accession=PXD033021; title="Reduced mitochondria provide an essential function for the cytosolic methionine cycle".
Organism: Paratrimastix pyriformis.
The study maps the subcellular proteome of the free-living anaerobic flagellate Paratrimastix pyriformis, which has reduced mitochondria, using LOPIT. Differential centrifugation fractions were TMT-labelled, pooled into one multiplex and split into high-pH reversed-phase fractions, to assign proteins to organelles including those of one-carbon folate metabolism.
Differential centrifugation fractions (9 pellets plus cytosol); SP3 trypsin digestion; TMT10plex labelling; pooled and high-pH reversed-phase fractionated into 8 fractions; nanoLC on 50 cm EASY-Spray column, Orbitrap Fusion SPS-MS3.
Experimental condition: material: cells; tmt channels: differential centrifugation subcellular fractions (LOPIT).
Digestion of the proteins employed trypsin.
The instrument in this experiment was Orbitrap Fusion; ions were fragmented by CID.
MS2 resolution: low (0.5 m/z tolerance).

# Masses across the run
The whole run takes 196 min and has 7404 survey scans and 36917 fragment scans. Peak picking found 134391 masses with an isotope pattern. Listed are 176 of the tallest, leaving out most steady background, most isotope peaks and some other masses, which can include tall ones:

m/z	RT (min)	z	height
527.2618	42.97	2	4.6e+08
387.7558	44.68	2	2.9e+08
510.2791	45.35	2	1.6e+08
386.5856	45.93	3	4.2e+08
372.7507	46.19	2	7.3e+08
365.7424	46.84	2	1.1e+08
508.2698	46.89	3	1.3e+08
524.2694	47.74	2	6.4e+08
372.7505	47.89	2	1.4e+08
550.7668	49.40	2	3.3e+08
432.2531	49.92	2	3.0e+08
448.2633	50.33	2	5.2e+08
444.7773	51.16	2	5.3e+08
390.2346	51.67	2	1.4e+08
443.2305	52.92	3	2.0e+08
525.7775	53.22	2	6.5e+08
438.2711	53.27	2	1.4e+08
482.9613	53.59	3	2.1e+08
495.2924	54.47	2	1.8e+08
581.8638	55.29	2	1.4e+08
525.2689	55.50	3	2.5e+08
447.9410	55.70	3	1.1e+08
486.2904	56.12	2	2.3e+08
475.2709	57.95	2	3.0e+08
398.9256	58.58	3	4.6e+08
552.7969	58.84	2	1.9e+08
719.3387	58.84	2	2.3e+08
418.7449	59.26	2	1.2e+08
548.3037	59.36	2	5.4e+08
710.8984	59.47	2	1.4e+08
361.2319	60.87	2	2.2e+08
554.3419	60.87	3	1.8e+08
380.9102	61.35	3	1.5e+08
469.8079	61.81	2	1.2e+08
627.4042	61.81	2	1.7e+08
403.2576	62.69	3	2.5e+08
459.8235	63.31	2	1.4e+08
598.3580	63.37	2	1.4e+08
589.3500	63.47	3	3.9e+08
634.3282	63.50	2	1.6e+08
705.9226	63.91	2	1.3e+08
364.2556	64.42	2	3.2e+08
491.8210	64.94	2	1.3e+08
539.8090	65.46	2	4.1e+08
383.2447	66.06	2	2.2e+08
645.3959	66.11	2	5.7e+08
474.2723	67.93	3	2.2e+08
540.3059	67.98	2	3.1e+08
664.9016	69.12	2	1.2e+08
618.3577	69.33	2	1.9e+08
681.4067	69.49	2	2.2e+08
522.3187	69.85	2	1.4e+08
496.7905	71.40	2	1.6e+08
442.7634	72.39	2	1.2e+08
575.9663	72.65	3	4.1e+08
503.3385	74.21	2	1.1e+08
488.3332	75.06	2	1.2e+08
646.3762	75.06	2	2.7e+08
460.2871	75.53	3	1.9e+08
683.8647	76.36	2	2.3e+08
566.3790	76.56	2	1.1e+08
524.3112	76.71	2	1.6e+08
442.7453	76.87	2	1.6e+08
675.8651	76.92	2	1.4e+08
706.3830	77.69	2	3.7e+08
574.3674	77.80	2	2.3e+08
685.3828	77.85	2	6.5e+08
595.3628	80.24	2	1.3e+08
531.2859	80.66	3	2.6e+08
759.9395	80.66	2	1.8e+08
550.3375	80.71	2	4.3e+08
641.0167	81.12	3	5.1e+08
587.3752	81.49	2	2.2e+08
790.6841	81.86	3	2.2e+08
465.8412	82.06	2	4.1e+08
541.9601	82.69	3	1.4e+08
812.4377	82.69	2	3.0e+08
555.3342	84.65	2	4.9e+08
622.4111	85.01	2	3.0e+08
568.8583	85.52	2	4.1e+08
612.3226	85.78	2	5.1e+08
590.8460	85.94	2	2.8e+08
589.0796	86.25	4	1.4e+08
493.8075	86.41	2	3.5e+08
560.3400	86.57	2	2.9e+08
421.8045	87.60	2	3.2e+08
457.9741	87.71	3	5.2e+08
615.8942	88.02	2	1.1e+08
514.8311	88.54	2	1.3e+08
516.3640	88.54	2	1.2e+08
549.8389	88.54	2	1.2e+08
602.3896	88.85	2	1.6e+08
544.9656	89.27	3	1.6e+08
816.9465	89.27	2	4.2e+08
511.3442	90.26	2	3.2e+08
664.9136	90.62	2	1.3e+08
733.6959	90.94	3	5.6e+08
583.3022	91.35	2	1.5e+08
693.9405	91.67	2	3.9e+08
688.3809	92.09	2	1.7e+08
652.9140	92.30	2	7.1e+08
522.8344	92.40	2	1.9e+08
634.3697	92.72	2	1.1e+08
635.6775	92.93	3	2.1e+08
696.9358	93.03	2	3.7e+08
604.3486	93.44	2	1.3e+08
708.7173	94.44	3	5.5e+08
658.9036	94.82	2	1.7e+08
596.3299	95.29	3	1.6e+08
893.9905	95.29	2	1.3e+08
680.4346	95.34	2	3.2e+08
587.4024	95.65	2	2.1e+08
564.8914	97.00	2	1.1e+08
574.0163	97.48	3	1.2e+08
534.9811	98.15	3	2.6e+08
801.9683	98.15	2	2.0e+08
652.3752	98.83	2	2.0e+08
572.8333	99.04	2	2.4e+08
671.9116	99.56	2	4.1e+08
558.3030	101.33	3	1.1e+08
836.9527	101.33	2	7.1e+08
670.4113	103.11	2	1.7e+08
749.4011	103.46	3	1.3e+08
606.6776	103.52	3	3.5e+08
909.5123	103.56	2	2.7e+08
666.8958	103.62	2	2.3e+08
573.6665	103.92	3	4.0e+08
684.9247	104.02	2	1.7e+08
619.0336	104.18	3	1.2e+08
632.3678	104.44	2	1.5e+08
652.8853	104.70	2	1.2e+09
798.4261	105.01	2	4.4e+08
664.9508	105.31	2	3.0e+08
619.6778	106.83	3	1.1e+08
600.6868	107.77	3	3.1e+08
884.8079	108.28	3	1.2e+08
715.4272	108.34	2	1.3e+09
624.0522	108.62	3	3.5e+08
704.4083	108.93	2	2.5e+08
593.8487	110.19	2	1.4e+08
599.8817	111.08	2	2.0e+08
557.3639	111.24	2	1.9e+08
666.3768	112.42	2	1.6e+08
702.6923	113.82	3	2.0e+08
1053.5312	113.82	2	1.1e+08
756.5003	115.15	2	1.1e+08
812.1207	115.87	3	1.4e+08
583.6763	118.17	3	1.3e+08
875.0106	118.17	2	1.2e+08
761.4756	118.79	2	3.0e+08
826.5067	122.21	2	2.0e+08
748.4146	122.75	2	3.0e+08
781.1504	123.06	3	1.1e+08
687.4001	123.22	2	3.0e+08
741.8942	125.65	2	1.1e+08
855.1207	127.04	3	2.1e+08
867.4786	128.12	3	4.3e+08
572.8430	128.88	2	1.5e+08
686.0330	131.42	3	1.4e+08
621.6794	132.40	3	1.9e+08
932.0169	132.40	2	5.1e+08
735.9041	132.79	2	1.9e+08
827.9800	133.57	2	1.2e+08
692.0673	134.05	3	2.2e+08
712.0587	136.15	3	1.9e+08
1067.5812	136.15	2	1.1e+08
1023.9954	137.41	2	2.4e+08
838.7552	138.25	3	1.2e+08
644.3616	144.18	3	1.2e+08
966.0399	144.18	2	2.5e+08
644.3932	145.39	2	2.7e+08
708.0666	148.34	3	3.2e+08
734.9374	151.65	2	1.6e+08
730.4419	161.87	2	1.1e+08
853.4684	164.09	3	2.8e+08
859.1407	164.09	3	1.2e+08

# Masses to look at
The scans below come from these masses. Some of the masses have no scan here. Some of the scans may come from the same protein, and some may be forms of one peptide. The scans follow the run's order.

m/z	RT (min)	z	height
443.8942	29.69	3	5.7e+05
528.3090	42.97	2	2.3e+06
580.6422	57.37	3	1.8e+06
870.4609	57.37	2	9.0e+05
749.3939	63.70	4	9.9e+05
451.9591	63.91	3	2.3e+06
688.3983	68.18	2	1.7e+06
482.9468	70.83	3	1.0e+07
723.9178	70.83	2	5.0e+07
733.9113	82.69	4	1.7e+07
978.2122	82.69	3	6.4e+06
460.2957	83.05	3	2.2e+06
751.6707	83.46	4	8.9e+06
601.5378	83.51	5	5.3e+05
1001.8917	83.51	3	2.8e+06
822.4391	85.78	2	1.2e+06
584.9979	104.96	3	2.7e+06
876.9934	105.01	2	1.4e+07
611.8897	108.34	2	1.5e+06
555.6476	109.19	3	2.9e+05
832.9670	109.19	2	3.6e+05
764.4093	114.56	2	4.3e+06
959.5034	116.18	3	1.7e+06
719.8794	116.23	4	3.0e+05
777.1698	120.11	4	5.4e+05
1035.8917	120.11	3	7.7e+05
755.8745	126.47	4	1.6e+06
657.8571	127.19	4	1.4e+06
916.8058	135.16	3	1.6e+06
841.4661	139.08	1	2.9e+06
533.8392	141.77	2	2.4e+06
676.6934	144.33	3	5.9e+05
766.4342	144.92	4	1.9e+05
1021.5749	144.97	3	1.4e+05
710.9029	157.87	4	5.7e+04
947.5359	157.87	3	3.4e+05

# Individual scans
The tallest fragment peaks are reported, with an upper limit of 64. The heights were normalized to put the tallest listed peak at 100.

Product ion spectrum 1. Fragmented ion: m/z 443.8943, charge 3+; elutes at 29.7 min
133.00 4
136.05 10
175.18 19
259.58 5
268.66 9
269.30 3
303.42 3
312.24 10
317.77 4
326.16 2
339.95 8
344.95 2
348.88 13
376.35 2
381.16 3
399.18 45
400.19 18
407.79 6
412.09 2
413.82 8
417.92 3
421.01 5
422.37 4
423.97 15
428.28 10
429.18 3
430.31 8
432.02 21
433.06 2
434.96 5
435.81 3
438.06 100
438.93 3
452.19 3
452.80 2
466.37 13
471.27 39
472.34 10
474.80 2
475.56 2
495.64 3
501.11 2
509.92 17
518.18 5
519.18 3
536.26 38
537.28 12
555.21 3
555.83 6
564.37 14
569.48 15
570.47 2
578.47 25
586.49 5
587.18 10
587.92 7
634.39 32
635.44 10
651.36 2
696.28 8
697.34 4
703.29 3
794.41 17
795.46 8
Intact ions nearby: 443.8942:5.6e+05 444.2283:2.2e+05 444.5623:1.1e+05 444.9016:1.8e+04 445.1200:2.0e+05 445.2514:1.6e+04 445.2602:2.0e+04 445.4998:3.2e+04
Putative IDs:
1) [TMT6plex]-GLAYC[Carbamidomethyl]HSHR	very high
From: cyclin-dependent kinase (PAPYR_4366, A0ABQ8UK80)
Fragment ions:
Y immonium	136.05
y1	175.18
y4(2+)	268.66
y2	312.24
b4(2+)	317.77
y5(2+)	348.88
y3-18	381.16
y3	399.18
y6(2+)	430.31
precursor-18(3+)	438.06
b6(2+)	466.37
b3	471.27
b3+i	472.34
b7(2+)	509.92
y4	536.26
y4+i	537.28
b8-18(2+)	569.48
b8(2+)	578.47
b4	634.39
b4+i	635.44
y5	696.28
y5+i	697.34
b5	794.41
b5+i	795.46

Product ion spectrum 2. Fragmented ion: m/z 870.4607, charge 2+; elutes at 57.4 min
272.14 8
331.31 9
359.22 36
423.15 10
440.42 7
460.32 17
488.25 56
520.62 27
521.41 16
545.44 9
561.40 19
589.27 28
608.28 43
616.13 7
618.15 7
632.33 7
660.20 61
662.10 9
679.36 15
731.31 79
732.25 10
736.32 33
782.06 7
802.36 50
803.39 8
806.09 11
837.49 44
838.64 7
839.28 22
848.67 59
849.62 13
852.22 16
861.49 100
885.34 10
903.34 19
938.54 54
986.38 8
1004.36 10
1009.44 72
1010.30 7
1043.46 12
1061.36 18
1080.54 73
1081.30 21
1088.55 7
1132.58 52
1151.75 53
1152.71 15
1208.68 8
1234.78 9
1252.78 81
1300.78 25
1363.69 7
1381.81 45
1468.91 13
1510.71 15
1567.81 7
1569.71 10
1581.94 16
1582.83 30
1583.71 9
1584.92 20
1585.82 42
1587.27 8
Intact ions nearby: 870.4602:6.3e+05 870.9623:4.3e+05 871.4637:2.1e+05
Putative IDs:
1) [TMT6plex]-EETAAATTGAPAPAPR	very high
From: Hyaluronan/mRNA-binding protein domain-containing protein (PAPYR_10430, A0ABQ8U5Z8)
Fragment ions:
y2	272.14
a1	331.31
b1	359.22
y4-17	423.15
y4	440.42
a2	460.32
b2	488.25
a3	561.40
b3	589.27
y6	608.28
a4	632.33
b4	660.20
y7	679.36
b5	731.31
b5+i	732.25
y8	736.32
b6	802.36
b6+i	803.39
y9	837.49
y9+i	838.64
precursor-18(2+)	861.49
b7-18	885.34
b7	903.34
y10	938.54
b8-18	986.38
b8	1004.36
y11	1009.44
y11+i	1010.30
b9-18	1043.46
b9	1061.36
y12	1080.54
b10	1132.58
y13	1151.75
y13+i	1152.71
y14-18	1234.78
y14	1252.78
b12	1300.78
y15-18	1363.69
y15	1381.81
b14	1468.91

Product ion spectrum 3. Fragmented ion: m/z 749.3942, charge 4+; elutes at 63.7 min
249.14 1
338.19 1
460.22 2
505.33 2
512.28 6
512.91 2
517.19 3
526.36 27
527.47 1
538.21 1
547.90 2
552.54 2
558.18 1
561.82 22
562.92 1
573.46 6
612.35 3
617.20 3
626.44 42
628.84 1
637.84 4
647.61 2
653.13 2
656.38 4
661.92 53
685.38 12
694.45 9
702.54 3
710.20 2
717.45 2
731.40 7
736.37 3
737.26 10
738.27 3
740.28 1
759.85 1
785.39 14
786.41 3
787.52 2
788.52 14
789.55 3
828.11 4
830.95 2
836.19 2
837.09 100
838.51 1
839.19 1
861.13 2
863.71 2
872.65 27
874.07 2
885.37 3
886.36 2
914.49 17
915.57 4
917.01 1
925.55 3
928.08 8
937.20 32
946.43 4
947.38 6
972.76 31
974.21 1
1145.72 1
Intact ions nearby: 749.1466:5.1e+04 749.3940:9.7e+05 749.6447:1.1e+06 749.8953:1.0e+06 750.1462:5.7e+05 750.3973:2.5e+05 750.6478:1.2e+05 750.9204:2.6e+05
Putative IDs:
1) [TMT6plex]-ETPVEEHAEAPATEEK[TMT6plex]PGEEK[TMT6plex]	very high
From: Hyaluronan/mRNA-binding protein domain-containing protein (PAPYR_10430, A0ABQ8U5Z8)
Fragment ions:
b2	460.22
b7(2+) or y10(3+)	526.36
b8(2+)	561.82
y6(2+)	573.46
b9(2+)	626.44
y7(2+)	637.84
b4	656.38
b10(2+)	661.92
y15(3+)	694.45
y8(2+)	702.54
b5	785.39
b5+i	786.41
y5 or y10(2+)	788.52
y11-18(2+)	828.11
y11(2+)	837.09
y12(2+)	872.65
b6	914.49
b6+i	915.57
b15(2+)	925.55
y13-18(2+)	928.08
y13(2+)	937.20
y14(2+)	972.76

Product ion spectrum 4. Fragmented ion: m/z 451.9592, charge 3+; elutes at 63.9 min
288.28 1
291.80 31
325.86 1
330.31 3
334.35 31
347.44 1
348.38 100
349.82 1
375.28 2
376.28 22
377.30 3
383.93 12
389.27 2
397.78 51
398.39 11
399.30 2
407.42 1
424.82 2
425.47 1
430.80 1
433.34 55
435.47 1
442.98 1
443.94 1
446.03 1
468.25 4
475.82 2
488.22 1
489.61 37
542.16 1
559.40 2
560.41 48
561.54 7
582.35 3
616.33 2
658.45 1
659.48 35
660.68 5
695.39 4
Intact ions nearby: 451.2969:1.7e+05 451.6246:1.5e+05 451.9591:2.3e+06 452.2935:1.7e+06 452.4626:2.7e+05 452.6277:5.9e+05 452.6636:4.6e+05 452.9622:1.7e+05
Putative IDs:
1) [TMT6plex]-THNIVALK[TMT6plex]	very high
From: cyclin-dependent kinase (PAPYR_4366, A0ABQ8UK80)
Fragment ions:
b3(2+)	291.80
y4(2+)	330.31
b4(2+)	348.38
y1	376.28
y1+i	377.30
b5(2+)	397.78
b6(2+)	433.34
b2	468.25
b7(2+) or y2	489.61
y3	560.41
y3+i	561.54
b3	582.35
y4	659.48
y4+i	660.68
b4	695.39

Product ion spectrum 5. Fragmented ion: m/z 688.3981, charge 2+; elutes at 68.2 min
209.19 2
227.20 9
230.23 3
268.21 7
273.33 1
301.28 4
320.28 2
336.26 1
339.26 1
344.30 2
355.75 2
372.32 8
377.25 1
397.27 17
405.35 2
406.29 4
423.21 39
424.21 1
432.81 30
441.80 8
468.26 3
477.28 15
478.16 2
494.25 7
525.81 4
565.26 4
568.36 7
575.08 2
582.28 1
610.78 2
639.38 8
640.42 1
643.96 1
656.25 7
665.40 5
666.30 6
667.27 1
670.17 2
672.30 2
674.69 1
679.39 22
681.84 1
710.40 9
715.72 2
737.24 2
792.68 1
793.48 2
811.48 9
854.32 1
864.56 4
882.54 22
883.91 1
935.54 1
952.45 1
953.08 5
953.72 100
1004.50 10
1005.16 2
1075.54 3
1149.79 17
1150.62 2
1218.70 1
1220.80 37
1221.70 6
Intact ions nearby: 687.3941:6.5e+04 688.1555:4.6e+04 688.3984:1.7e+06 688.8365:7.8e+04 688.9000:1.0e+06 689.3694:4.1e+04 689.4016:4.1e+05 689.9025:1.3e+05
Putative IDs:
1) [TMT6plex]-AAPVAATAAPVAH	very high
From: Hyaluronan/mRNA-binding protein domain-containing protein (PAPYR_10430, A0ABQ8U5Z8)
Fragment ions:
y2-18	209.19
y2	227.20
b1	301.28
a2	344.30
b2	372.32
y4	423.21
y4+i	424.21
y5-17	477.28
y5-17+i	478.16
y5	494.25
y6	565.26
b4	568.36
b5	639.38
b5+i	640.42
y7	666.30
y7+i	667.27
precursor-18(2+)	679.39
b6	710.40
b7-18	793.48
b7	811.48
b8-18	864.56
b8	882.54
b9	953.72
y11	1004.50
y12	1075.54
b11	1149.79
b11+i	1150.62
b12	1220.80
b12+i	1221.70

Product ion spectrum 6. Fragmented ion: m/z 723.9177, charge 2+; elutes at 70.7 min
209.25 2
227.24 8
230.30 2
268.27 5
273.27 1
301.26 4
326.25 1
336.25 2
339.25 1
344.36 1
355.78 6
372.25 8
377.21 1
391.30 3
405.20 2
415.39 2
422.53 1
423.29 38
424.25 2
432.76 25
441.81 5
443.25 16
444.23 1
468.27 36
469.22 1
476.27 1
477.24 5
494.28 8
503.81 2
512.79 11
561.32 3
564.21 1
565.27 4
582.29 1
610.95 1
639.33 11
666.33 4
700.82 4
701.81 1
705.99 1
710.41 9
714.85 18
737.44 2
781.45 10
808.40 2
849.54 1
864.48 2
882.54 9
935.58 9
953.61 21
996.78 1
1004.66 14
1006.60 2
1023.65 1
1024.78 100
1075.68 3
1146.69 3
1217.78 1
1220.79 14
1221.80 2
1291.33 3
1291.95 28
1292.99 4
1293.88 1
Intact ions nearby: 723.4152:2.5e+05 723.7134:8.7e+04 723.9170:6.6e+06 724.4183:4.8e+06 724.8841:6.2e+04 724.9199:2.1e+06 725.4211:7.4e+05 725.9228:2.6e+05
Against scan 5, this peptide measures about 71.04 Da heavier. Shared peaks include that scan's b2, y2, y4, y5, y6, y7, y11 and y12. Moved by the same mass: scan 5's b4 to 639.33 (b5 here), b5 to 710.41 (b6 here), b6 to 781.45 (b7 here), b7 to 882.54 (b8 here), b8 to 953.61 (b9 here).
Putative IDs:
1) [TMT6plex]-AAAPVAATAAPVAH	very high
From: Hyaluronan/mRNA-binding protein domain-containing protein (PAPYR_10430, A0ABQ8U5Z8)
Fragment ions:
y2	227.24
b1	301.26
b2	372.25
y4-18	405.20
y4	423.29
y4+i	424.25
b3	443.25
b3+i	444.23
y5-17	477.24
y5	494.28
y6	565.27
b5	639.33
y7	666.33
b6	710.41
precursor-18(2+)	714.85
b7	781.45
b8	882.54
b9-18	935.58
b9	953.61
y11	1004.66
b10-18	1006.60
b10	1024.78
y12	1075.68
y13	1146.69
b12	1220.79
b12+i	1221.80
b13	1291.95
b13+i	1292.99

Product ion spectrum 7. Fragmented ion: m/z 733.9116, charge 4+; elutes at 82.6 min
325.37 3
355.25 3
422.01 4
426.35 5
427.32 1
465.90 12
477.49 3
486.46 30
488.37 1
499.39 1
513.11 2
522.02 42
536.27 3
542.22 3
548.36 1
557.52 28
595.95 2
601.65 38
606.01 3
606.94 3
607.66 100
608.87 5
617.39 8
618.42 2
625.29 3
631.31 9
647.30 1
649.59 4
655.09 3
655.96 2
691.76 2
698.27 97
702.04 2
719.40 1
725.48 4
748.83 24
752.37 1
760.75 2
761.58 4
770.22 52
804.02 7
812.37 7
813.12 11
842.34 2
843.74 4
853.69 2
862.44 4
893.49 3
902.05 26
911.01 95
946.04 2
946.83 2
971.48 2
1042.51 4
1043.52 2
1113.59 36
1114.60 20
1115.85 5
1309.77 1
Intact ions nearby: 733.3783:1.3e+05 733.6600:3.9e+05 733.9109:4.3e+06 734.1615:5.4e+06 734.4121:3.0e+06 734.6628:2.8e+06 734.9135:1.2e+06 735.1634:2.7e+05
Putative IDs:
1) [TMT6plex]-EEEPQEAAPVQTPPK[TMT6plex]PVAAEK[TMT6plex]	very high
From: Hyaluronan/mRNA-binding protein domain-containing protein (PAPYR_10430, A0ABQ8U5Z8)
Fragment ions:
b6(2+)	486.46
b7(2+)	522.02
y11(3+)	542.22
b8(2+)	557.52
y13(3+)	607.66
b3	617.39
b3+i	618.42
y14(3+)	631.31
y8(2+)	649.59
y10(2+)	748.83
b12(2+)	770.22
b5	842.34
y6	843.74
y12(2+)	862.44
y13(2+)	911.01
b6	971.48
b7	1042.51
b7+i	1043.52
b8	1113.59
b8+i	1114.60
b10	1309.77

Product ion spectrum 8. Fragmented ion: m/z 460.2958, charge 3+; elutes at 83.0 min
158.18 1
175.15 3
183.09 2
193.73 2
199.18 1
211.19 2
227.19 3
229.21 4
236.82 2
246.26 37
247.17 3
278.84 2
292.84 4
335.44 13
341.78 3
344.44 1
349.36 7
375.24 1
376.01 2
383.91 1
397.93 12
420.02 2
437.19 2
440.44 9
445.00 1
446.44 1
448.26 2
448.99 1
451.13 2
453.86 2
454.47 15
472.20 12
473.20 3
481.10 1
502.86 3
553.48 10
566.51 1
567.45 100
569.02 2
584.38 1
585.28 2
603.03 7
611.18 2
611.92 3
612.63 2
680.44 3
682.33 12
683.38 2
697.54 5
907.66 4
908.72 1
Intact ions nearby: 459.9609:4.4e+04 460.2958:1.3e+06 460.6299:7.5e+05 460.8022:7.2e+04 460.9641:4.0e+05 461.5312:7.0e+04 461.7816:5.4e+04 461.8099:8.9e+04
Putative IDs:
1) [TMT6plex]-RVVIPLPEAR	very high
From: Hyaluronan/mRNA-binding protein domain-containing protein (PAPYR_10430, A0ABQ8U5Z8)
Fragment ions:
y1	175.15
y2-17	229.21
y4(2+)	236.82
y2	246.26
b3(2+)	292.84
y6(2+)	341.78
b4(2+)	349.36
b5(2+)	397.93
y4	472.20
y4+i	473.20
b7(2+)	502.86
b8(2+)	567.45
b9(2+)	603.03
b4-17	680.44
y6	682.33
y6+i	683.38
b4	697.54
b6	907.66
b6+i	908.72

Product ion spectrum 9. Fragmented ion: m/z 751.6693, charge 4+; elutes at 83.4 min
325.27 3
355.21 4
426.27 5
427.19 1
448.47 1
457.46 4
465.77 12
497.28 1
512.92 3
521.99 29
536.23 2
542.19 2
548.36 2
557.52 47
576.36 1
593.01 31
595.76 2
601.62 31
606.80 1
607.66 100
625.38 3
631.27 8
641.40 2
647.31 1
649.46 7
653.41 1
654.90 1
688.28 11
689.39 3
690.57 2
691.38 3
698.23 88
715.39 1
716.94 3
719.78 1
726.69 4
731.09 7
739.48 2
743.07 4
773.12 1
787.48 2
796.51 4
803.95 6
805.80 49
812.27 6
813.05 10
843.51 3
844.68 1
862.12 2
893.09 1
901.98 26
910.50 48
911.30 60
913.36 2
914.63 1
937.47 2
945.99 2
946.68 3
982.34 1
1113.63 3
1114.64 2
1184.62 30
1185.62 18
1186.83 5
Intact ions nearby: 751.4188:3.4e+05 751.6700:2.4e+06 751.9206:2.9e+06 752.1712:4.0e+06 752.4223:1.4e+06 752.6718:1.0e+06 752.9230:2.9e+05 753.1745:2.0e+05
Against scan 7, the neutral mass is about 71.03 Da heavier. Shared peaks include scan 7's y6, y12(2+), y13(3+) and y14(3+). Moved by the same mass, divided by the ion's charge: that scan's b3 to 688.28 (b4 here), b5 to 913.36 (b6 here), b6(2+) to 521.99 (b7(2+) here), b7 to 1113.63 (b8 here), b7(2+) to 557.52 (b8(2+) here).
Putative IDs:
1) [TMT6plex]-AEEEPQEAAPVQTPPK[TMT6plex]PVAAEK[TMT6plex]	very high
From: Hyaluronan/mRNA-binding protein domain-containing protein (PAPYR_10430, A0ABQ8U5Z8)
Fragment ions:
b7(2+)	521.99
b8(2+)	557.52
b9(2+)	593.01
y13(3+)	607.66
y14(3+)	631.27
b4	688.28
b4+i	689.39
y9(2+) or y16(3+)	698.23
b13-18(2+)	796.51
b13(2+)	805.80
y6	843.51
y6+i	844.68
y12(2+)	862.12
y13(2+)	910.50
b6	913.36
b8	1113.63
b8+i	1114.64
b9	1184.62
b9+i	1185.62

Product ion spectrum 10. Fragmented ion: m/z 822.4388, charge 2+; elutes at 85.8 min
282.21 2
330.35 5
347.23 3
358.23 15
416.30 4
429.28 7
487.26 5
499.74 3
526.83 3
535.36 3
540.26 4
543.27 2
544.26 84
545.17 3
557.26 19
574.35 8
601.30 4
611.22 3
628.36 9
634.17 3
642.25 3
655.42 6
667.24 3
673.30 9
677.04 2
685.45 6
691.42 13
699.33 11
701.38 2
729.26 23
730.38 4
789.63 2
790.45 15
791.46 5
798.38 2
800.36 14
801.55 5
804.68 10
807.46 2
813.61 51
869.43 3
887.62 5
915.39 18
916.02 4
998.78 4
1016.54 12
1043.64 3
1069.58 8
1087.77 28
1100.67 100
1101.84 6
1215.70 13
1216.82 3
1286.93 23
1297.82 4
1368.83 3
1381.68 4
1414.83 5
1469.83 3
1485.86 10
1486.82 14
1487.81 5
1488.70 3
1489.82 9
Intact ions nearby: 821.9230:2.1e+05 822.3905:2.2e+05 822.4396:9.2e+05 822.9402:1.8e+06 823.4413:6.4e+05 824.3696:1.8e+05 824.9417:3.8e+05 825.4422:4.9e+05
Putative IDs:
1) [TMT6plex]-QADGQWTAPLATR	very high
From: Peptidyl-Asp metallopeptidase (PAPYR_9200, A0ABQ8U8Y9)
Fragment ions:
y3	347.23
b1	358.23
b2	429.28
y5-17	540.26
b3	544.26
b3+i	545.17
y5	557.26
b4	601.30
y6	628.36
a5	701.38
b5 or y7	729.26
precursor-18(2+)	813.61
b6 or y8	915.39
b7	1016.54
y9	1043.64
b8-18	1069.58
b8	1087.77
y10	1100.67
y10+i	1101.84
y11	1215.70
y11+i	1216.82
y12	1286.93
b10	1297.82
b11	1368.83
b12	1469.83

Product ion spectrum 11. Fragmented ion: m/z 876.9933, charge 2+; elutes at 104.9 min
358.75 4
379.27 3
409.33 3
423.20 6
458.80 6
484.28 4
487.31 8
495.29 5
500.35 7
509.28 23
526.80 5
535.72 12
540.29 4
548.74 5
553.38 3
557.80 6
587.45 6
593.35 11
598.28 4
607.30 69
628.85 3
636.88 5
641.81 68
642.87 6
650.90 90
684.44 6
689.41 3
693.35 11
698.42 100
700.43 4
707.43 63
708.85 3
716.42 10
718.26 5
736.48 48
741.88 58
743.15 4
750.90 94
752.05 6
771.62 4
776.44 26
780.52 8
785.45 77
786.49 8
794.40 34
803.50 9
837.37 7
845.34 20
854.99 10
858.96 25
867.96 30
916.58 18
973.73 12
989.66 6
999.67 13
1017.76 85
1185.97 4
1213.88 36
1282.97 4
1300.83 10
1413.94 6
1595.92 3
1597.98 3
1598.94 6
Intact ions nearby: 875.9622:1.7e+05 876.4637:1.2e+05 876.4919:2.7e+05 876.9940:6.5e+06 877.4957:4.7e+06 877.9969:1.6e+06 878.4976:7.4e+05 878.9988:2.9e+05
Putative IDs:
1) [TMT6plex]-K[TMT6plex]EEATPVSLSSF	very high
From: Hyaluronan/mRNA-binding protein domain-containing protein (PAPYR_10430, A0ABQ8U5Z8)
Fragment ions:
y5	540.29
b1	587.45
b7(2+)	607.30
b8(2+)	650.90
b2-18	698.42
b9(2+)	707.43
b2	716.42
y7	736.48
b10(2+)	750.90
b11(2+)	794.40
y8	837.37
b3	845.34
precursor-18(2+)	867.96
b4	916.58
a5	989.66
b5-18	999.67
b5	1017.76
b7	1213.88
b8-18	1282.97
b8	1300.83
b9	1413.94

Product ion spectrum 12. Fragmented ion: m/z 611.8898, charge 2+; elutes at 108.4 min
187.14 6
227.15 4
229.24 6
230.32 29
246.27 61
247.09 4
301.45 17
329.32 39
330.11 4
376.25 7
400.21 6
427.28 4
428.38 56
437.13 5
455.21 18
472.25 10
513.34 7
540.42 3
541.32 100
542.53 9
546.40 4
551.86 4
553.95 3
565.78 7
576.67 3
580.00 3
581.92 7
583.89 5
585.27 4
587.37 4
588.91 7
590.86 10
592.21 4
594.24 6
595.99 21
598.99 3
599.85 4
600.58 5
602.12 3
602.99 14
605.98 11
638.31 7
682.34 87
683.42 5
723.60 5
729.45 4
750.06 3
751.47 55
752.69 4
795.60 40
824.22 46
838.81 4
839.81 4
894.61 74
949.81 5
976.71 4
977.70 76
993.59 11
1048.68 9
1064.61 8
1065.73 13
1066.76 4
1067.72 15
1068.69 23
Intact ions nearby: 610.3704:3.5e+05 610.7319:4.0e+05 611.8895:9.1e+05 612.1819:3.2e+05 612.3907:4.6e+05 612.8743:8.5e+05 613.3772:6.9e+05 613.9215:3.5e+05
Compared with scan 8, the neutral mass is about 156.10 Da lighter. Shared peaks include that scan's y2, y4 and y6. Moved by the same mass: that scan's b4 to 541.32 (b3 here), b6 to 751.47 (b5 here).
Putative IDs:
1) [TMT6plex]-VVIPLPEAR	very high
From: Hyaluronan/mRNA-binding protein domain-containing protein (PAPYR_10430, A0ABQ8U5Z8)
Fragment ions:
y2-17	229.24
y2	246.27
a1	301.45
b1	329.32
b2	428.38
y4-17	455.21
y4	472.25
a3	513.34
b3	541.32
y5	585.27
precursor-18(2+)	602.99
y6	682.34
y6+i	683.42
a5	723.60
b5	751.47
y7	795.60
y8	894.61
b7	977.70
b8	1048.68

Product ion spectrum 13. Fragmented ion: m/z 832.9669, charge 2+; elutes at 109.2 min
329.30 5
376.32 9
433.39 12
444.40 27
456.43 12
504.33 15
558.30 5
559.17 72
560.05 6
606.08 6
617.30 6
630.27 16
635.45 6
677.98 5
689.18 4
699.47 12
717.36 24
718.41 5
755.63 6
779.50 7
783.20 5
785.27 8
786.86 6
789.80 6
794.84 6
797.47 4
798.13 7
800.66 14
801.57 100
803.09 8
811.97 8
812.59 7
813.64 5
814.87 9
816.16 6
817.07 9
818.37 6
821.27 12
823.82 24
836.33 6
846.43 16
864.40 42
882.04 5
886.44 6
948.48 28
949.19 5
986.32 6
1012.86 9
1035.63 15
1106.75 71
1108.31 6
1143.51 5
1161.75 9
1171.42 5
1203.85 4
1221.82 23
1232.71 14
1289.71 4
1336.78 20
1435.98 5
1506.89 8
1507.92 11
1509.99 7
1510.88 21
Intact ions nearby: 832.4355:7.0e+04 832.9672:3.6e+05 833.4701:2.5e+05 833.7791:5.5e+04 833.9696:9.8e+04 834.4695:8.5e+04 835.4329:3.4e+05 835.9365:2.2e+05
Putative IDs:
1) [TMT6plex]-VDDASFPSLAGK[TMT6plex]	very high
From: Hyaluronan/mRNA-binding protein domain-containing protein (PAPYR_10430, A0ABQ8U5Z8)
Fragment ions:
b1	329.30
y1	376.32
y2	433.39
b2	444.40
y3	504.33
b3	559.17
b3+i	560.05
y4	617.30
b4	630.27
b5-18	699.47
b5	717.36
b5+i	718.41
y6	801.57
precursor-18(2+)	823.82
b6-18	846.43
b6	864.40
y7	948.48
y8	1035.63
y9	1106.75
b9-18	1143.51
b9	1161.75
y10-18	1203.85
y10	1221.82
b10	1232.71
b11	1289.71
y11	1336.78

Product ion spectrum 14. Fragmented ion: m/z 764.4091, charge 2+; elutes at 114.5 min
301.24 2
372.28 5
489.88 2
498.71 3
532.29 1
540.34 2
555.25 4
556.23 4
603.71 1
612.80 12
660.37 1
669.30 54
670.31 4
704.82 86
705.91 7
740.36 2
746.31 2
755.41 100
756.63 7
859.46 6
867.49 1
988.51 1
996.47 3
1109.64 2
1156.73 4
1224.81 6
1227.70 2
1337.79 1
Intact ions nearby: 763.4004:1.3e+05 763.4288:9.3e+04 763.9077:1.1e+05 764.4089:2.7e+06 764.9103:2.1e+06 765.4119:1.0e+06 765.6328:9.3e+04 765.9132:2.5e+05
Putative IDs:
1) [TMT6plex]-AAPAEPTELDLAT	very high
From: Hyaluronan/mRNA-binding protein domain-containing protein (PAPYR_10430, A0ABQ8U5Z8)
Fragment ions:
b1	301.24
b2	372.28
y5	532.29
b4	540.34
b10(2+)	612.80
b5	669.30
b5+i	670.31
precursor-18(2+)	755.41
y8	859.46
b7	867.49
y9	988.51
b8	996.47
b9	1109.64
y11	1156.73
b10	1224.81
b11	1337.79

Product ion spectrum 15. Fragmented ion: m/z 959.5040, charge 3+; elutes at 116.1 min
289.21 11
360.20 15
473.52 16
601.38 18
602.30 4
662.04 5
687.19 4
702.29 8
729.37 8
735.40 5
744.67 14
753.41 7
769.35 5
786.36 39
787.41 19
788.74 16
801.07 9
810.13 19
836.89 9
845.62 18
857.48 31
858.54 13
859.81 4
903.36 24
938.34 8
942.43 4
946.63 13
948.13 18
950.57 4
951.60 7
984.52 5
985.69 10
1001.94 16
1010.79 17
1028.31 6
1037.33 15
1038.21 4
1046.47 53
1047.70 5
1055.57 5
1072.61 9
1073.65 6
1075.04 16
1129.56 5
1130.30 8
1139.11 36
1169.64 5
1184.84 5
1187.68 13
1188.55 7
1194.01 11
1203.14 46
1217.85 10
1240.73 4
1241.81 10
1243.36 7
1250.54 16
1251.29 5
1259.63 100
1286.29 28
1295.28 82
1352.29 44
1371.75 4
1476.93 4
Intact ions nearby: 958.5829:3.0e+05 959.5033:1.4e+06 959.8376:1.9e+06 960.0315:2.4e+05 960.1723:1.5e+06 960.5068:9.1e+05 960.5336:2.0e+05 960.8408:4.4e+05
Putative IDs:
1) K[TMT6plex]EEATPVSLSSFLADSQAGQQLANR	high
From: Hyaluronan/mRNA-binding protein domain-containing protein (PAPYR_10430, A0ABQ8U5Z8)
Fragment ions:
y2	289.21
y3	360.20
y4	473.52
y5	601.38
y5+i	602.30
y6	729.37
b12-18(2+)	744.67
b12(2+)	753.41
y7-17	769.35
y7	786.36
y7+i	787.41
b13-18(2+)	801.07
b13(2+)	810.13
b14(2+)	845.62
y8	857.48
y8+i	858.54
b15(2+) or y17(2+)	903.36
b16(2+)	946.63
b7	984.52
y9	985.69
b17-18(2+) or b17-17(2+)	1001.94
b17(2+)	1010.79
b18-18(2+)	1037.33
b18(2+)	1046.47
y10-17	1055.57
y10	1072.61
y10+i	1073.65
b19(2+)	1075.04
b20-18(2+)	1129.56
y11-18	1169.64
b9	1184.84
y11	1187.68
y11+i	1188.55
b22(2+)	1259.63
y13	1371.75

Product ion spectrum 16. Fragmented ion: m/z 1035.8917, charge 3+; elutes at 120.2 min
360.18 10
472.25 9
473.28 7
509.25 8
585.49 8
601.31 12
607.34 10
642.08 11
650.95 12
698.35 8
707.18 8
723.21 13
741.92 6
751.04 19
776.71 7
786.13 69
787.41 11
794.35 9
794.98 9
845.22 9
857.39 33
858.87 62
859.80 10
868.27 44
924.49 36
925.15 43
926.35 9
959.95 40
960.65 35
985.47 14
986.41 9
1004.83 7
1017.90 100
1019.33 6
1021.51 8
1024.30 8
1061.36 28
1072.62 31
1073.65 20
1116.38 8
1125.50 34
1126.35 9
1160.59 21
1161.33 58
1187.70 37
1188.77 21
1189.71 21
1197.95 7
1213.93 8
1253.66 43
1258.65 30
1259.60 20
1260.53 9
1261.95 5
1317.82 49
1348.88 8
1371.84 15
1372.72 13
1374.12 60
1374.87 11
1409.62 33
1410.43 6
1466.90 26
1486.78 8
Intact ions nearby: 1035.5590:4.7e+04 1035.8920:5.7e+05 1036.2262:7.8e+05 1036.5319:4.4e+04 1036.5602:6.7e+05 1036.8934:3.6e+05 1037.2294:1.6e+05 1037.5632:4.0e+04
Compared with scan 15, the neutral mass is about 229.16 Da heavier. Shared peaks include scan 15's y3, y5, y8, y9, y10, y11 and y13. Moved by the same mass, divided by the ion's charge: scan 15's b7 to 1213.93, b12(2+) to 868.27, b13(2+) to 924.49, b14(2+) to 959.95, b16(2+) to 1061.36.
Putative IDs:
1) [TMT6plex]-K[TMT6plex]EEATPVSLSSFLADSQAGQQLANR	very high
From: Hyaluronan/mRNA-binding protein domain-containing protein (PAPYR_10430, A0ABQ8U5Z8)
Fragment ions:
y3	360.18
b5(2+)	509.25
y5	601.31
b7(2+)	607.34
b8(2+)	650.95
b10(2+) or y14-18(2+)	751.04
b11(2+) or y15-18(2+)	794.35
y8	857.39
b12(2+)	868.27
b13(2+)	924.49
b14(2+)	959.95
y9	985.47
y9+i	986.41
b15(2+)	1017.90
b16(2+)	1061.36
y10	1072.62
y10+i	1073.65
b17-18(2+)	1116.38
b17(2+)	1125.50
b18(2+)	1160.59
y11	1187.70
y11+i	1188.77
b7	1213.93
b20(2+)	1253.66
y12	1258.65
y12+i	1259.60
y13	1371.84
y13+i	1372.72
b22(2+)	1374.12
b23(2+)	1409.62

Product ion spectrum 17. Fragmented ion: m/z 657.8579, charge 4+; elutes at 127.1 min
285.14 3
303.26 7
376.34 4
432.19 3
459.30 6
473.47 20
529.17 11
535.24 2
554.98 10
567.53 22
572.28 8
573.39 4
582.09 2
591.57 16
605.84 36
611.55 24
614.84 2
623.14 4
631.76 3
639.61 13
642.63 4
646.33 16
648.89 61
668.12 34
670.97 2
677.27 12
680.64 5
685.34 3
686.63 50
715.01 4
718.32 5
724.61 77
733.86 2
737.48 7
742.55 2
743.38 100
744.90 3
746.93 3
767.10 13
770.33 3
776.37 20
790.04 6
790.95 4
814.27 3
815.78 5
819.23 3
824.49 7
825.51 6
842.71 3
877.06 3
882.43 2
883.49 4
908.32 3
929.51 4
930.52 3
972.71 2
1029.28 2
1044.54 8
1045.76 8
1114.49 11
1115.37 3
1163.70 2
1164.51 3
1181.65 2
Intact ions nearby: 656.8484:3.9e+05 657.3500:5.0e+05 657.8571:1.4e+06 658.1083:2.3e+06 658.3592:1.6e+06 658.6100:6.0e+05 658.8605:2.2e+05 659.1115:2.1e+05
Putative IDs:
1) [TMT6plex]-ENK[TMT6plex]DYLLLHDDELLGVFH	very high
From: Chaperonin 10 (PAPYR_1229, A0ABQ8USF9)
Fragment ions:
y2	303.26
y4	459.30
b4(2+) or b2	473.47
b9(3+)	529.17
b5(2+)	554.98
b10(3+)	567.53
y5	572.28
y10(2+)	591.57
b11(3+)	605.84
b6(2+)	611.55
b12(3+)	648.89
b7(2+)	668.12
y6	685.34
b13(3+)	686.63
b8(2+)	724.61
b15(3+)	743.38
b16(3+)	776.37
y14(2+)	842.71
y8	929.51
y8+i	930.52
b12(2+)	972.71
b13(2+)	1029.28
y9	1044.54
b15(2+)	1114.49
y10	1181.65

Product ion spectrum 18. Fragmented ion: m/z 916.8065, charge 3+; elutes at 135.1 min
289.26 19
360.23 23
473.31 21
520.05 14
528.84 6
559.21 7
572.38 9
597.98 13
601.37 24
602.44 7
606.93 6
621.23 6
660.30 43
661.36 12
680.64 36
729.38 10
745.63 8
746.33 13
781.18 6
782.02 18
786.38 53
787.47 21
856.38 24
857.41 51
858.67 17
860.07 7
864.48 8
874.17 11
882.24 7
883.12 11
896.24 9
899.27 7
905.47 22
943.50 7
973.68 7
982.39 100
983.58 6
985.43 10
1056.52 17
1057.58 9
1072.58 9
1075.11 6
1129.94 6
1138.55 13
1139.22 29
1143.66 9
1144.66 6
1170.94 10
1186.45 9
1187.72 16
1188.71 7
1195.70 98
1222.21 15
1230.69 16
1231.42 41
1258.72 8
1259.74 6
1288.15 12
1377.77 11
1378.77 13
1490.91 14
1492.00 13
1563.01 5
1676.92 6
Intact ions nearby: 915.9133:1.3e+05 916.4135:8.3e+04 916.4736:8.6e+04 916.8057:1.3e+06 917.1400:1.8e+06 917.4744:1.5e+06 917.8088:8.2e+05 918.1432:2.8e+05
Compared with scan 15, this peptide measures about 128.09 Da lighter. Shared peaks include scan 15's y4, y5, y6, y7, y8, y9, y10 and y11. Moved by the same mass, divided by the ion's charge: that scan's b7 to 856.38 (b6 here), b9 to 1056.52 (b8 here), b13(2+) to 746.33 (b12(2+) here), b18(2+) to 982.39 (b17(2+) here).
Putative IDs:
1) [TMT6plex]-EEATPVSLSSFLADSQAGQQLANR	very high
From: Hyaluronan/mRNA-binding protein domain-containing protein (PAPYR_10430, A0ABQ8U5Z8)
Fragment ions:
y2	289.26
y3	360.23
y4	473.31
b8(2+)	528.84
b3	559.21
b9(2+)	572.38
y5	601.37
y5+i	602.44
b4	660.30
b4+i	661.36
y6	729.38
b12(2+)	746.33
y7	786.38
y7+i	787.47
b6	856.38
y8	857.41
b7	943.50
b17(2+)	982.39
y9	985.43
b8	1056.52
b8+i	1057.58
y10	1072.58
b20(2+)	1138.55
b9	1143.66
b9+i	1144.66
y11	1187.72
y11+i	1188.71
y23(2+)	1195.70
b10 or b22(2+)	1230.69
y12	1258.72
y12+i	1259.74
b11	1377.77
b12	1490.91
b12+i	1492.00
b14	1676.92

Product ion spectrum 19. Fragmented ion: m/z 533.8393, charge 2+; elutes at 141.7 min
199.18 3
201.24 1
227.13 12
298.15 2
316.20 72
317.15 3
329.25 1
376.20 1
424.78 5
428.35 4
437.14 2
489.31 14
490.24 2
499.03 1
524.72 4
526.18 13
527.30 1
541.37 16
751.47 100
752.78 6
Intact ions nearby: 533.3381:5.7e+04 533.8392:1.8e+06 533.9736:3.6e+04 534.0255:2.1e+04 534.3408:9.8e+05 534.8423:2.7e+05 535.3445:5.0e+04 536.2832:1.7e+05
Against scan 12, this peptide measures about 156.10 Da lighter. Shared peaks include that scan's b1, b2, b3 and b5. Moved by the same mass: scan 12's y4 to 316.20 (y3 here), y6 to 526.18 (y5 here).
Putative IDs:
1) [TMT6plex]-VVIPLPEA	very high
From: Hyaluronan/mRNA-binding protein domain-containing protein (PAPYR_10430, A0ABQ8U5Z8)
Fragment ions:
y3	316.20
b1	329.25
b2	428.35
precursor-18(2+)	524.72
y5	526.18
y5+i	527.30
b3	541.37
b5	751.47

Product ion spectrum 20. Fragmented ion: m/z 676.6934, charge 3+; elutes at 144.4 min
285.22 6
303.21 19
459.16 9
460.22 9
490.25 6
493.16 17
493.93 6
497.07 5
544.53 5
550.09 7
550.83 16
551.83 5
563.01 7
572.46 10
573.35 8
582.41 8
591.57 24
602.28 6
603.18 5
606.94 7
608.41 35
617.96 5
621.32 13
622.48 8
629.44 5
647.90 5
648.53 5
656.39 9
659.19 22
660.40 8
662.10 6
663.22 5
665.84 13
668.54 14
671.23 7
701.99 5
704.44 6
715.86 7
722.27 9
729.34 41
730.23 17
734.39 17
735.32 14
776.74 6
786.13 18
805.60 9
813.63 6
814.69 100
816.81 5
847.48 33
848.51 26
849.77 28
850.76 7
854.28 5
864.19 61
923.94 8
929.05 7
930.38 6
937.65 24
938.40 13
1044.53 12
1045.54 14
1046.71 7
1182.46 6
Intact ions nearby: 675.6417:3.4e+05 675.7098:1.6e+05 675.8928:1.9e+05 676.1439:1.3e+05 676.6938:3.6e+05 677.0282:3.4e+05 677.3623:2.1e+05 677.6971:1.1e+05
Relative to scan 17, this peptide measures about 600.34 Da lighter. The peaks in common include that scan's y2, y4, y5, y9 and y10(2+). Moved by the same mass, divided by the ion's charge: that scan's b13(2+) to 729.34 (b10(2+) here).
Putative IDs:
1) [TMT6plex]-DYLLLHDDELLGVFH	very high
From: Chaperonin 10 (PAPYR_1229, A0ABQ8USF9)
Fragment ions:
y2-18	285.22
y2	303.21
y4	459.16
b2-18	490.25
b6(2+)	493.16
y5	572.46
y10(2+)	591.57
b3	621.32
y11(2+)	647.90
y12(2+)	704.44
b10(2+)	729.34
b4	734.39
b5	847.48
y9	1044.53

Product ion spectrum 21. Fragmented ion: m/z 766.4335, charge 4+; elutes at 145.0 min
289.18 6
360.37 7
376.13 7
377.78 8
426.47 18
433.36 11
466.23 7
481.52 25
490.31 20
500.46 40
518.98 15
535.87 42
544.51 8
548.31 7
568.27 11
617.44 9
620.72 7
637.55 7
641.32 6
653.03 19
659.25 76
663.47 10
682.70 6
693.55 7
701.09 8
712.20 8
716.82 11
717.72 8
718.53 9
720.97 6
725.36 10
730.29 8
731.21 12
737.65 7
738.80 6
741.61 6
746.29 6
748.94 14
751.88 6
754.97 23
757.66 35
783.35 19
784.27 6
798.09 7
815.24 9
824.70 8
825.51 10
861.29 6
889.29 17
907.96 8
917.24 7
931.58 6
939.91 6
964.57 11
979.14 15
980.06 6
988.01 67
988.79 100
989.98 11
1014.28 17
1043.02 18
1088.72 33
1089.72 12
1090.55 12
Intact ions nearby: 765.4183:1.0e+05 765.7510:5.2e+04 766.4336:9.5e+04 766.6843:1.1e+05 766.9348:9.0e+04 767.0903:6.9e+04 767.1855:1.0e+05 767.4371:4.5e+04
Putative IDs:
1) [TMT6plex]-LPTLEFSAPTGADVWLVGQPHQIK[TMT6plex]	very high
From: Peptidyl-Asp metallopeptidase (PAPYR_9200, A0ABQ8U8Y9)
Fragment ions:
y1	376.13
y4(2+)	377.78
y5(2+)	426.47
y6(2+)	490.31
y7(2+)	518.98
y3	617.44
y16(3+)	659.25
b5	783.35
b5+i	784.27
b14(2+)	815.24
y14(2+)	889.29
b16(2+)	964.57
y16-18(2+)	979.14
y16(2+)	988.01
b17(2+)	1014.28
b18(2+)	1043.02
b8	1088.72
b8+i	1089.72

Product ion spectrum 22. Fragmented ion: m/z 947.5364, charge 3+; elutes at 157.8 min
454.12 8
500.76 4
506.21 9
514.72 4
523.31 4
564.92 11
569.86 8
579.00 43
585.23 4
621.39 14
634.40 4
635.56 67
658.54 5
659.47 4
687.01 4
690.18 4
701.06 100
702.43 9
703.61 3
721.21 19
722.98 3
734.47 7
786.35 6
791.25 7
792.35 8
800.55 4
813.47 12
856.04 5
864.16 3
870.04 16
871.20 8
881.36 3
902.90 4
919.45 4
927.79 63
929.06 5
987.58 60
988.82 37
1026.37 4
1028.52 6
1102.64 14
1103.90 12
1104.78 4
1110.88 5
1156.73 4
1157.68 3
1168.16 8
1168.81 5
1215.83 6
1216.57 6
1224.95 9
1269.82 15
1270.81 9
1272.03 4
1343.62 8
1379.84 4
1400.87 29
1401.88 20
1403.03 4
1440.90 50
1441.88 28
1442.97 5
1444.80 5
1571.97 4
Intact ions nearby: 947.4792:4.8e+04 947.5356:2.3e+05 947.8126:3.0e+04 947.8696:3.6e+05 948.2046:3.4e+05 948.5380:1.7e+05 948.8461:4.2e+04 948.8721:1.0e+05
Putative IDs:
1) [TMT6plex]-AK[TMT6plex]PWSQIMPQLDPVGLDLFAR	very high
From: cyclin-dependent kinase (PAPYR_4366, A0ABQ8UK80)
Fragment ions:
y4	506.21
b6(2+)	579.00
y5	621.39
b7(2+)	635.56
b2	658.54
b8(2+)	701.06
y13(2+)	721.21
y6	734.47
b10(2+)	813.47
b11(2+)	870.04
b12(2+)	927.79
y9	987.58
y10	1102.64
b16(2+)	1110.88
b6	1156.73
b6+i	1157.68
b17(2+)	1168.16
b18(2+)	1224.95
b7	1269.82
b8	1400.87
b8+i	1401.88
y13	1440.90
y13+i	1441.88
y14	1571.97

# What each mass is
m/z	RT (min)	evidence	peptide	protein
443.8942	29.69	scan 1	[TMT6plex]-GLAYC[Carbamidomethyl]HSHR	cyclin-dependent kinase (A0ABQ8UK80)
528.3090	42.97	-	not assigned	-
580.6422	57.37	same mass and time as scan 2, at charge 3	[TMT6plex]-EETAAATTGAPAPAPR	Hyaluronan/mRNA-binding protein domain-containing protein (A0ABQ8U5Z8)
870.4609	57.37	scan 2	[TMT6plex]-EETAAATTGAPAPAPR	Hyaluronan/mRNA-binding protein domain-containing protein (A0ABQ8U5Z8)
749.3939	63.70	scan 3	[TMT6plex]-ETPVEEHAEAPATEEK[TMT6plex]PGEEK[TMT6plex]	Hyaluronan/mRNA-binding protein domain-containing protein (A0ABQ8U5Z8)
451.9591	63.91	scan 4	[TMT6plex]-THNIVALK[TMT6plex]	cyclin-dependent kinase (A0ABQ8UK80)
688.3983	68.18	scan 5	[TMT6plex]-AAPVAATAAPVAH	Hyaluronan/mRNA-binding protein domain-containing protein (A0ABQ8U5Z8)
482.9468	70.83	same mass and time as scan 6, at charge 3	[TMT6plex]-AAAPVAATAAPVAH	Hyaluronan/mRNA-binding protein domain-containing protein (A0ABQ8U5Z8)
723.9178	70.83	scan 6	[TMT6plex]-AAAPVAATAAPVAH	Hyaluronan/mRNA-binding protein domain-containing protein (A0ABQ8U5Z8)
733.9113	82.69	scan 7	[TMT6plex]-EEEPQEAAPVQTPPK[TMT6plex]PVAAEK[TMT6plex]	Hyaluronan/mRNA-binding protein domain-containing protein (A0ABQ8U5Z8)
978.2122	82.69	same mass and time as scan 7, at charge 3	[TMT6plex]-EEEPQEAAPVQTPPK[TMT6plex]PVAAEK[TMT6plex]	Hyaluronan/mRNA-binding protein domain-containing protein (A0ABQ8U5Z8)
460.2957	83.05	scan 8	[TMT6plex]-RVVIPLPEAR	Hyaluronan/mRNA-binding protein domain-containing protein (A0ABQ8U5Z8)
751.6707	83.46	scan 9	[TMT6plex]-AEEEPQEAAPVQTPPK[TMT6plex]PVAAEK[TMT6plex]	Hyaluronan/mRNA-binding protein domain-containing protein (A0ABQ8U5Z8)
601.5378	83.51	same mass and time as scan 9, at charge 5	[TMT6plex]-AEEEPQEAAPVQTPPK[TMT6plex]PVAAEK[TMT6plex]	Hyaluronan/mRNA-binding protein domain-containing protein (A0ABQ8U5Z8)
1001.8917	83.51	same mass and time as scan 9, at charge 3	[TMT6plex]-AEEEPQEAAPVQTPPK[TMT6plex]PVAAEK[TMT6plex]	Hyaluronan/mRNA-binding protein domain-containing protein (A0ABQ8U5Z8)
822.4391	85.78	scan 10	[TMT6plex]-QADGQWTAPLATR	Peptidyl-Asp metallopeptidase (A0ABQ8U8Y9)
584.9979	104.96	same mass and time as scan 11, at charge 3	[TMT6plex]-K[TMT6plex]EEATPVSLSSF	Hyaluronan/mRNA-binding protein domain-containing protein (A0ABQ8U5Z8)
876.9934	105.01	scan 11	[TMT6plex]-K[TMT6plex]EEATPVSLSSF	Hyaluronan/mRNA-binding protein domain-containing protein (A0ABQ8U5Z8)
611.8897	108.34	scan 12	[TMT6plex]-VVIPLPEAR	Hyaluronan/mRNA-binding protein domain-containing protein (A0ABQ8U5Z8)
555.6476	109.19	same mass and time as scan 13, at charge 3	[TMT6plex]-VDDASFPSLAGK[TMT6plex]	Hyaluronan/mRNA-binding protein domain-containing protein (A0ABQ8U5Z8)
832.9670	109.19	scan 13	[TMT6plex]-VDDASFPSLAGK[TMT6plex]	Hyaluronan/mRNA-binding protein domain-containing protein (A0ABQ8U5Z8)
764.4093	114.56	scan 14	[TMT6plex]-AAPAEPTELDLAT	Hyaluronan/mRNA-binding protein domain-containing protein (A0ABQ8U5Z8)
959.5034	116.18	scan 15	K[TMT6plex]EEATPVSLSSFLADSQAGQQLANR	Hyaluronan/mRNA-binding protein domain-containing protein (A0ABQ8U5Z8)
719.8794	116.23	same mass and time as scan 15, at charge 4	K[TMT6plex]EEATPVSLSSFLADSQAGQQLANR	Hyaluronan/mRNA-binding protein domain-containing protein (A0ABQ8U5Z8)
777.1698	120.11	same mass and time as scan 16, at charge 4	[TMT6plex]-K[TMT6plex]EEATPVSLSSFLADSQAGQQLANR	Hyaluronan/mRNA-binding protein domain-containing protein (A0ABQ8U5Z8)
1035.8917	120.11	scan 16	[TMT6plex]-K[TMT6plex]EEATPVSLSSFLADSQAGQQLANR	Hyaluronan/mRNA-binding protein domain-containing protein (A0ABQ8U5Z8)
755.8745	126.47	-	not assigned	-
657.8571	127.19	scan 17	[TMT6plex]-ENK[TMT6plex]DYLLLHDDELLGVFH	Chaperonin 10 (A0ABQ8USF9)
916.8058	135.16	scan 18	[TMT6plex]-EEATPVSLSSFLADSQAGQQLANR	Hyaluronan/mRNA-binding protein domain-containing protein (A0ABQ8U5Z8)
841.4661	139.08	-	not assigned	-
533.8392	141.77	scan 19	[TMT6plex]-VVIPLPEA	Hyaluronan/mRNA-binding protein domain-containing protein (A0ABQ8U5Z8)
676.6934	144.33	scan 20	[TMT6plex]-DYLLLHDDELLGVFH	Chaperonin 10 (A0ABQ8USF9)
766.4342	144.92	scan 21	[TMT6plex]-LPTLEFSAPTGADVWLVGQPHQIK[TMT6plex]	Peptidyl-Asp metallopeptidase (A0ABQ8U8Y9)
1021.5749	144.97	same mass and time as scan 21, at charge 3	[TMT6plex]-LPTLEFSAPTGADVWLVGQPHQIK[TMT6plex]	Peptidyl-Asp metallopeptidase (A0ABQ8U8Y9)
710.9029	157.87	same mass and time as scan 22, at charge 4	[TMT6plex]-AK[TMT6plex]PWSQIMPQLDPVGLDLFAR	cyclin-dependent kinase (A0ABQ8UK80)
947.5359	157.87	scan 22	[TMT6plex]-AK[TMT6plex]PWSQIMPQLDPVGLDLFAR	cyclin-dependent kinase (A0ABQ8UK80)

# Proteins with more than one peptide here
- Scans 1, 4 and 22: 3 peptides of cyclin-dependent kinase (PAPYR_4366, A0ABQ8UK80). These scans cover residues 37-44, 125-133 and 256-276 of its 303 residues.
- Scans 2, 3, 5, 6, 7, 8, 9, 11, 12, 13, 14, 15, 16, 18 and 19: 14 peptides of Hyaluronan/mRNA-binding protein domain-containing protein (PAPYR_10430, A0ABQ8U5Z8). These scans cover residues 14-35, 111-144, 153-162, 203-227, 244-259, 282-293 and 295-308 of its 308 residues.
- Scans 10 and 21: 2 peptides of Peptidyl-Asp metallopeptidase (PAPYR_9200, A0ABQ8U8Y9). These scans cover residues 796-808 and 1532-1555 of its 2382 residues.
- Scans 17 and 20: 2 peptides of Chaperonin 10 (PAPYR_1229, A0ABQ8USF9). These scans cover residues 79-96 of its 96 residues.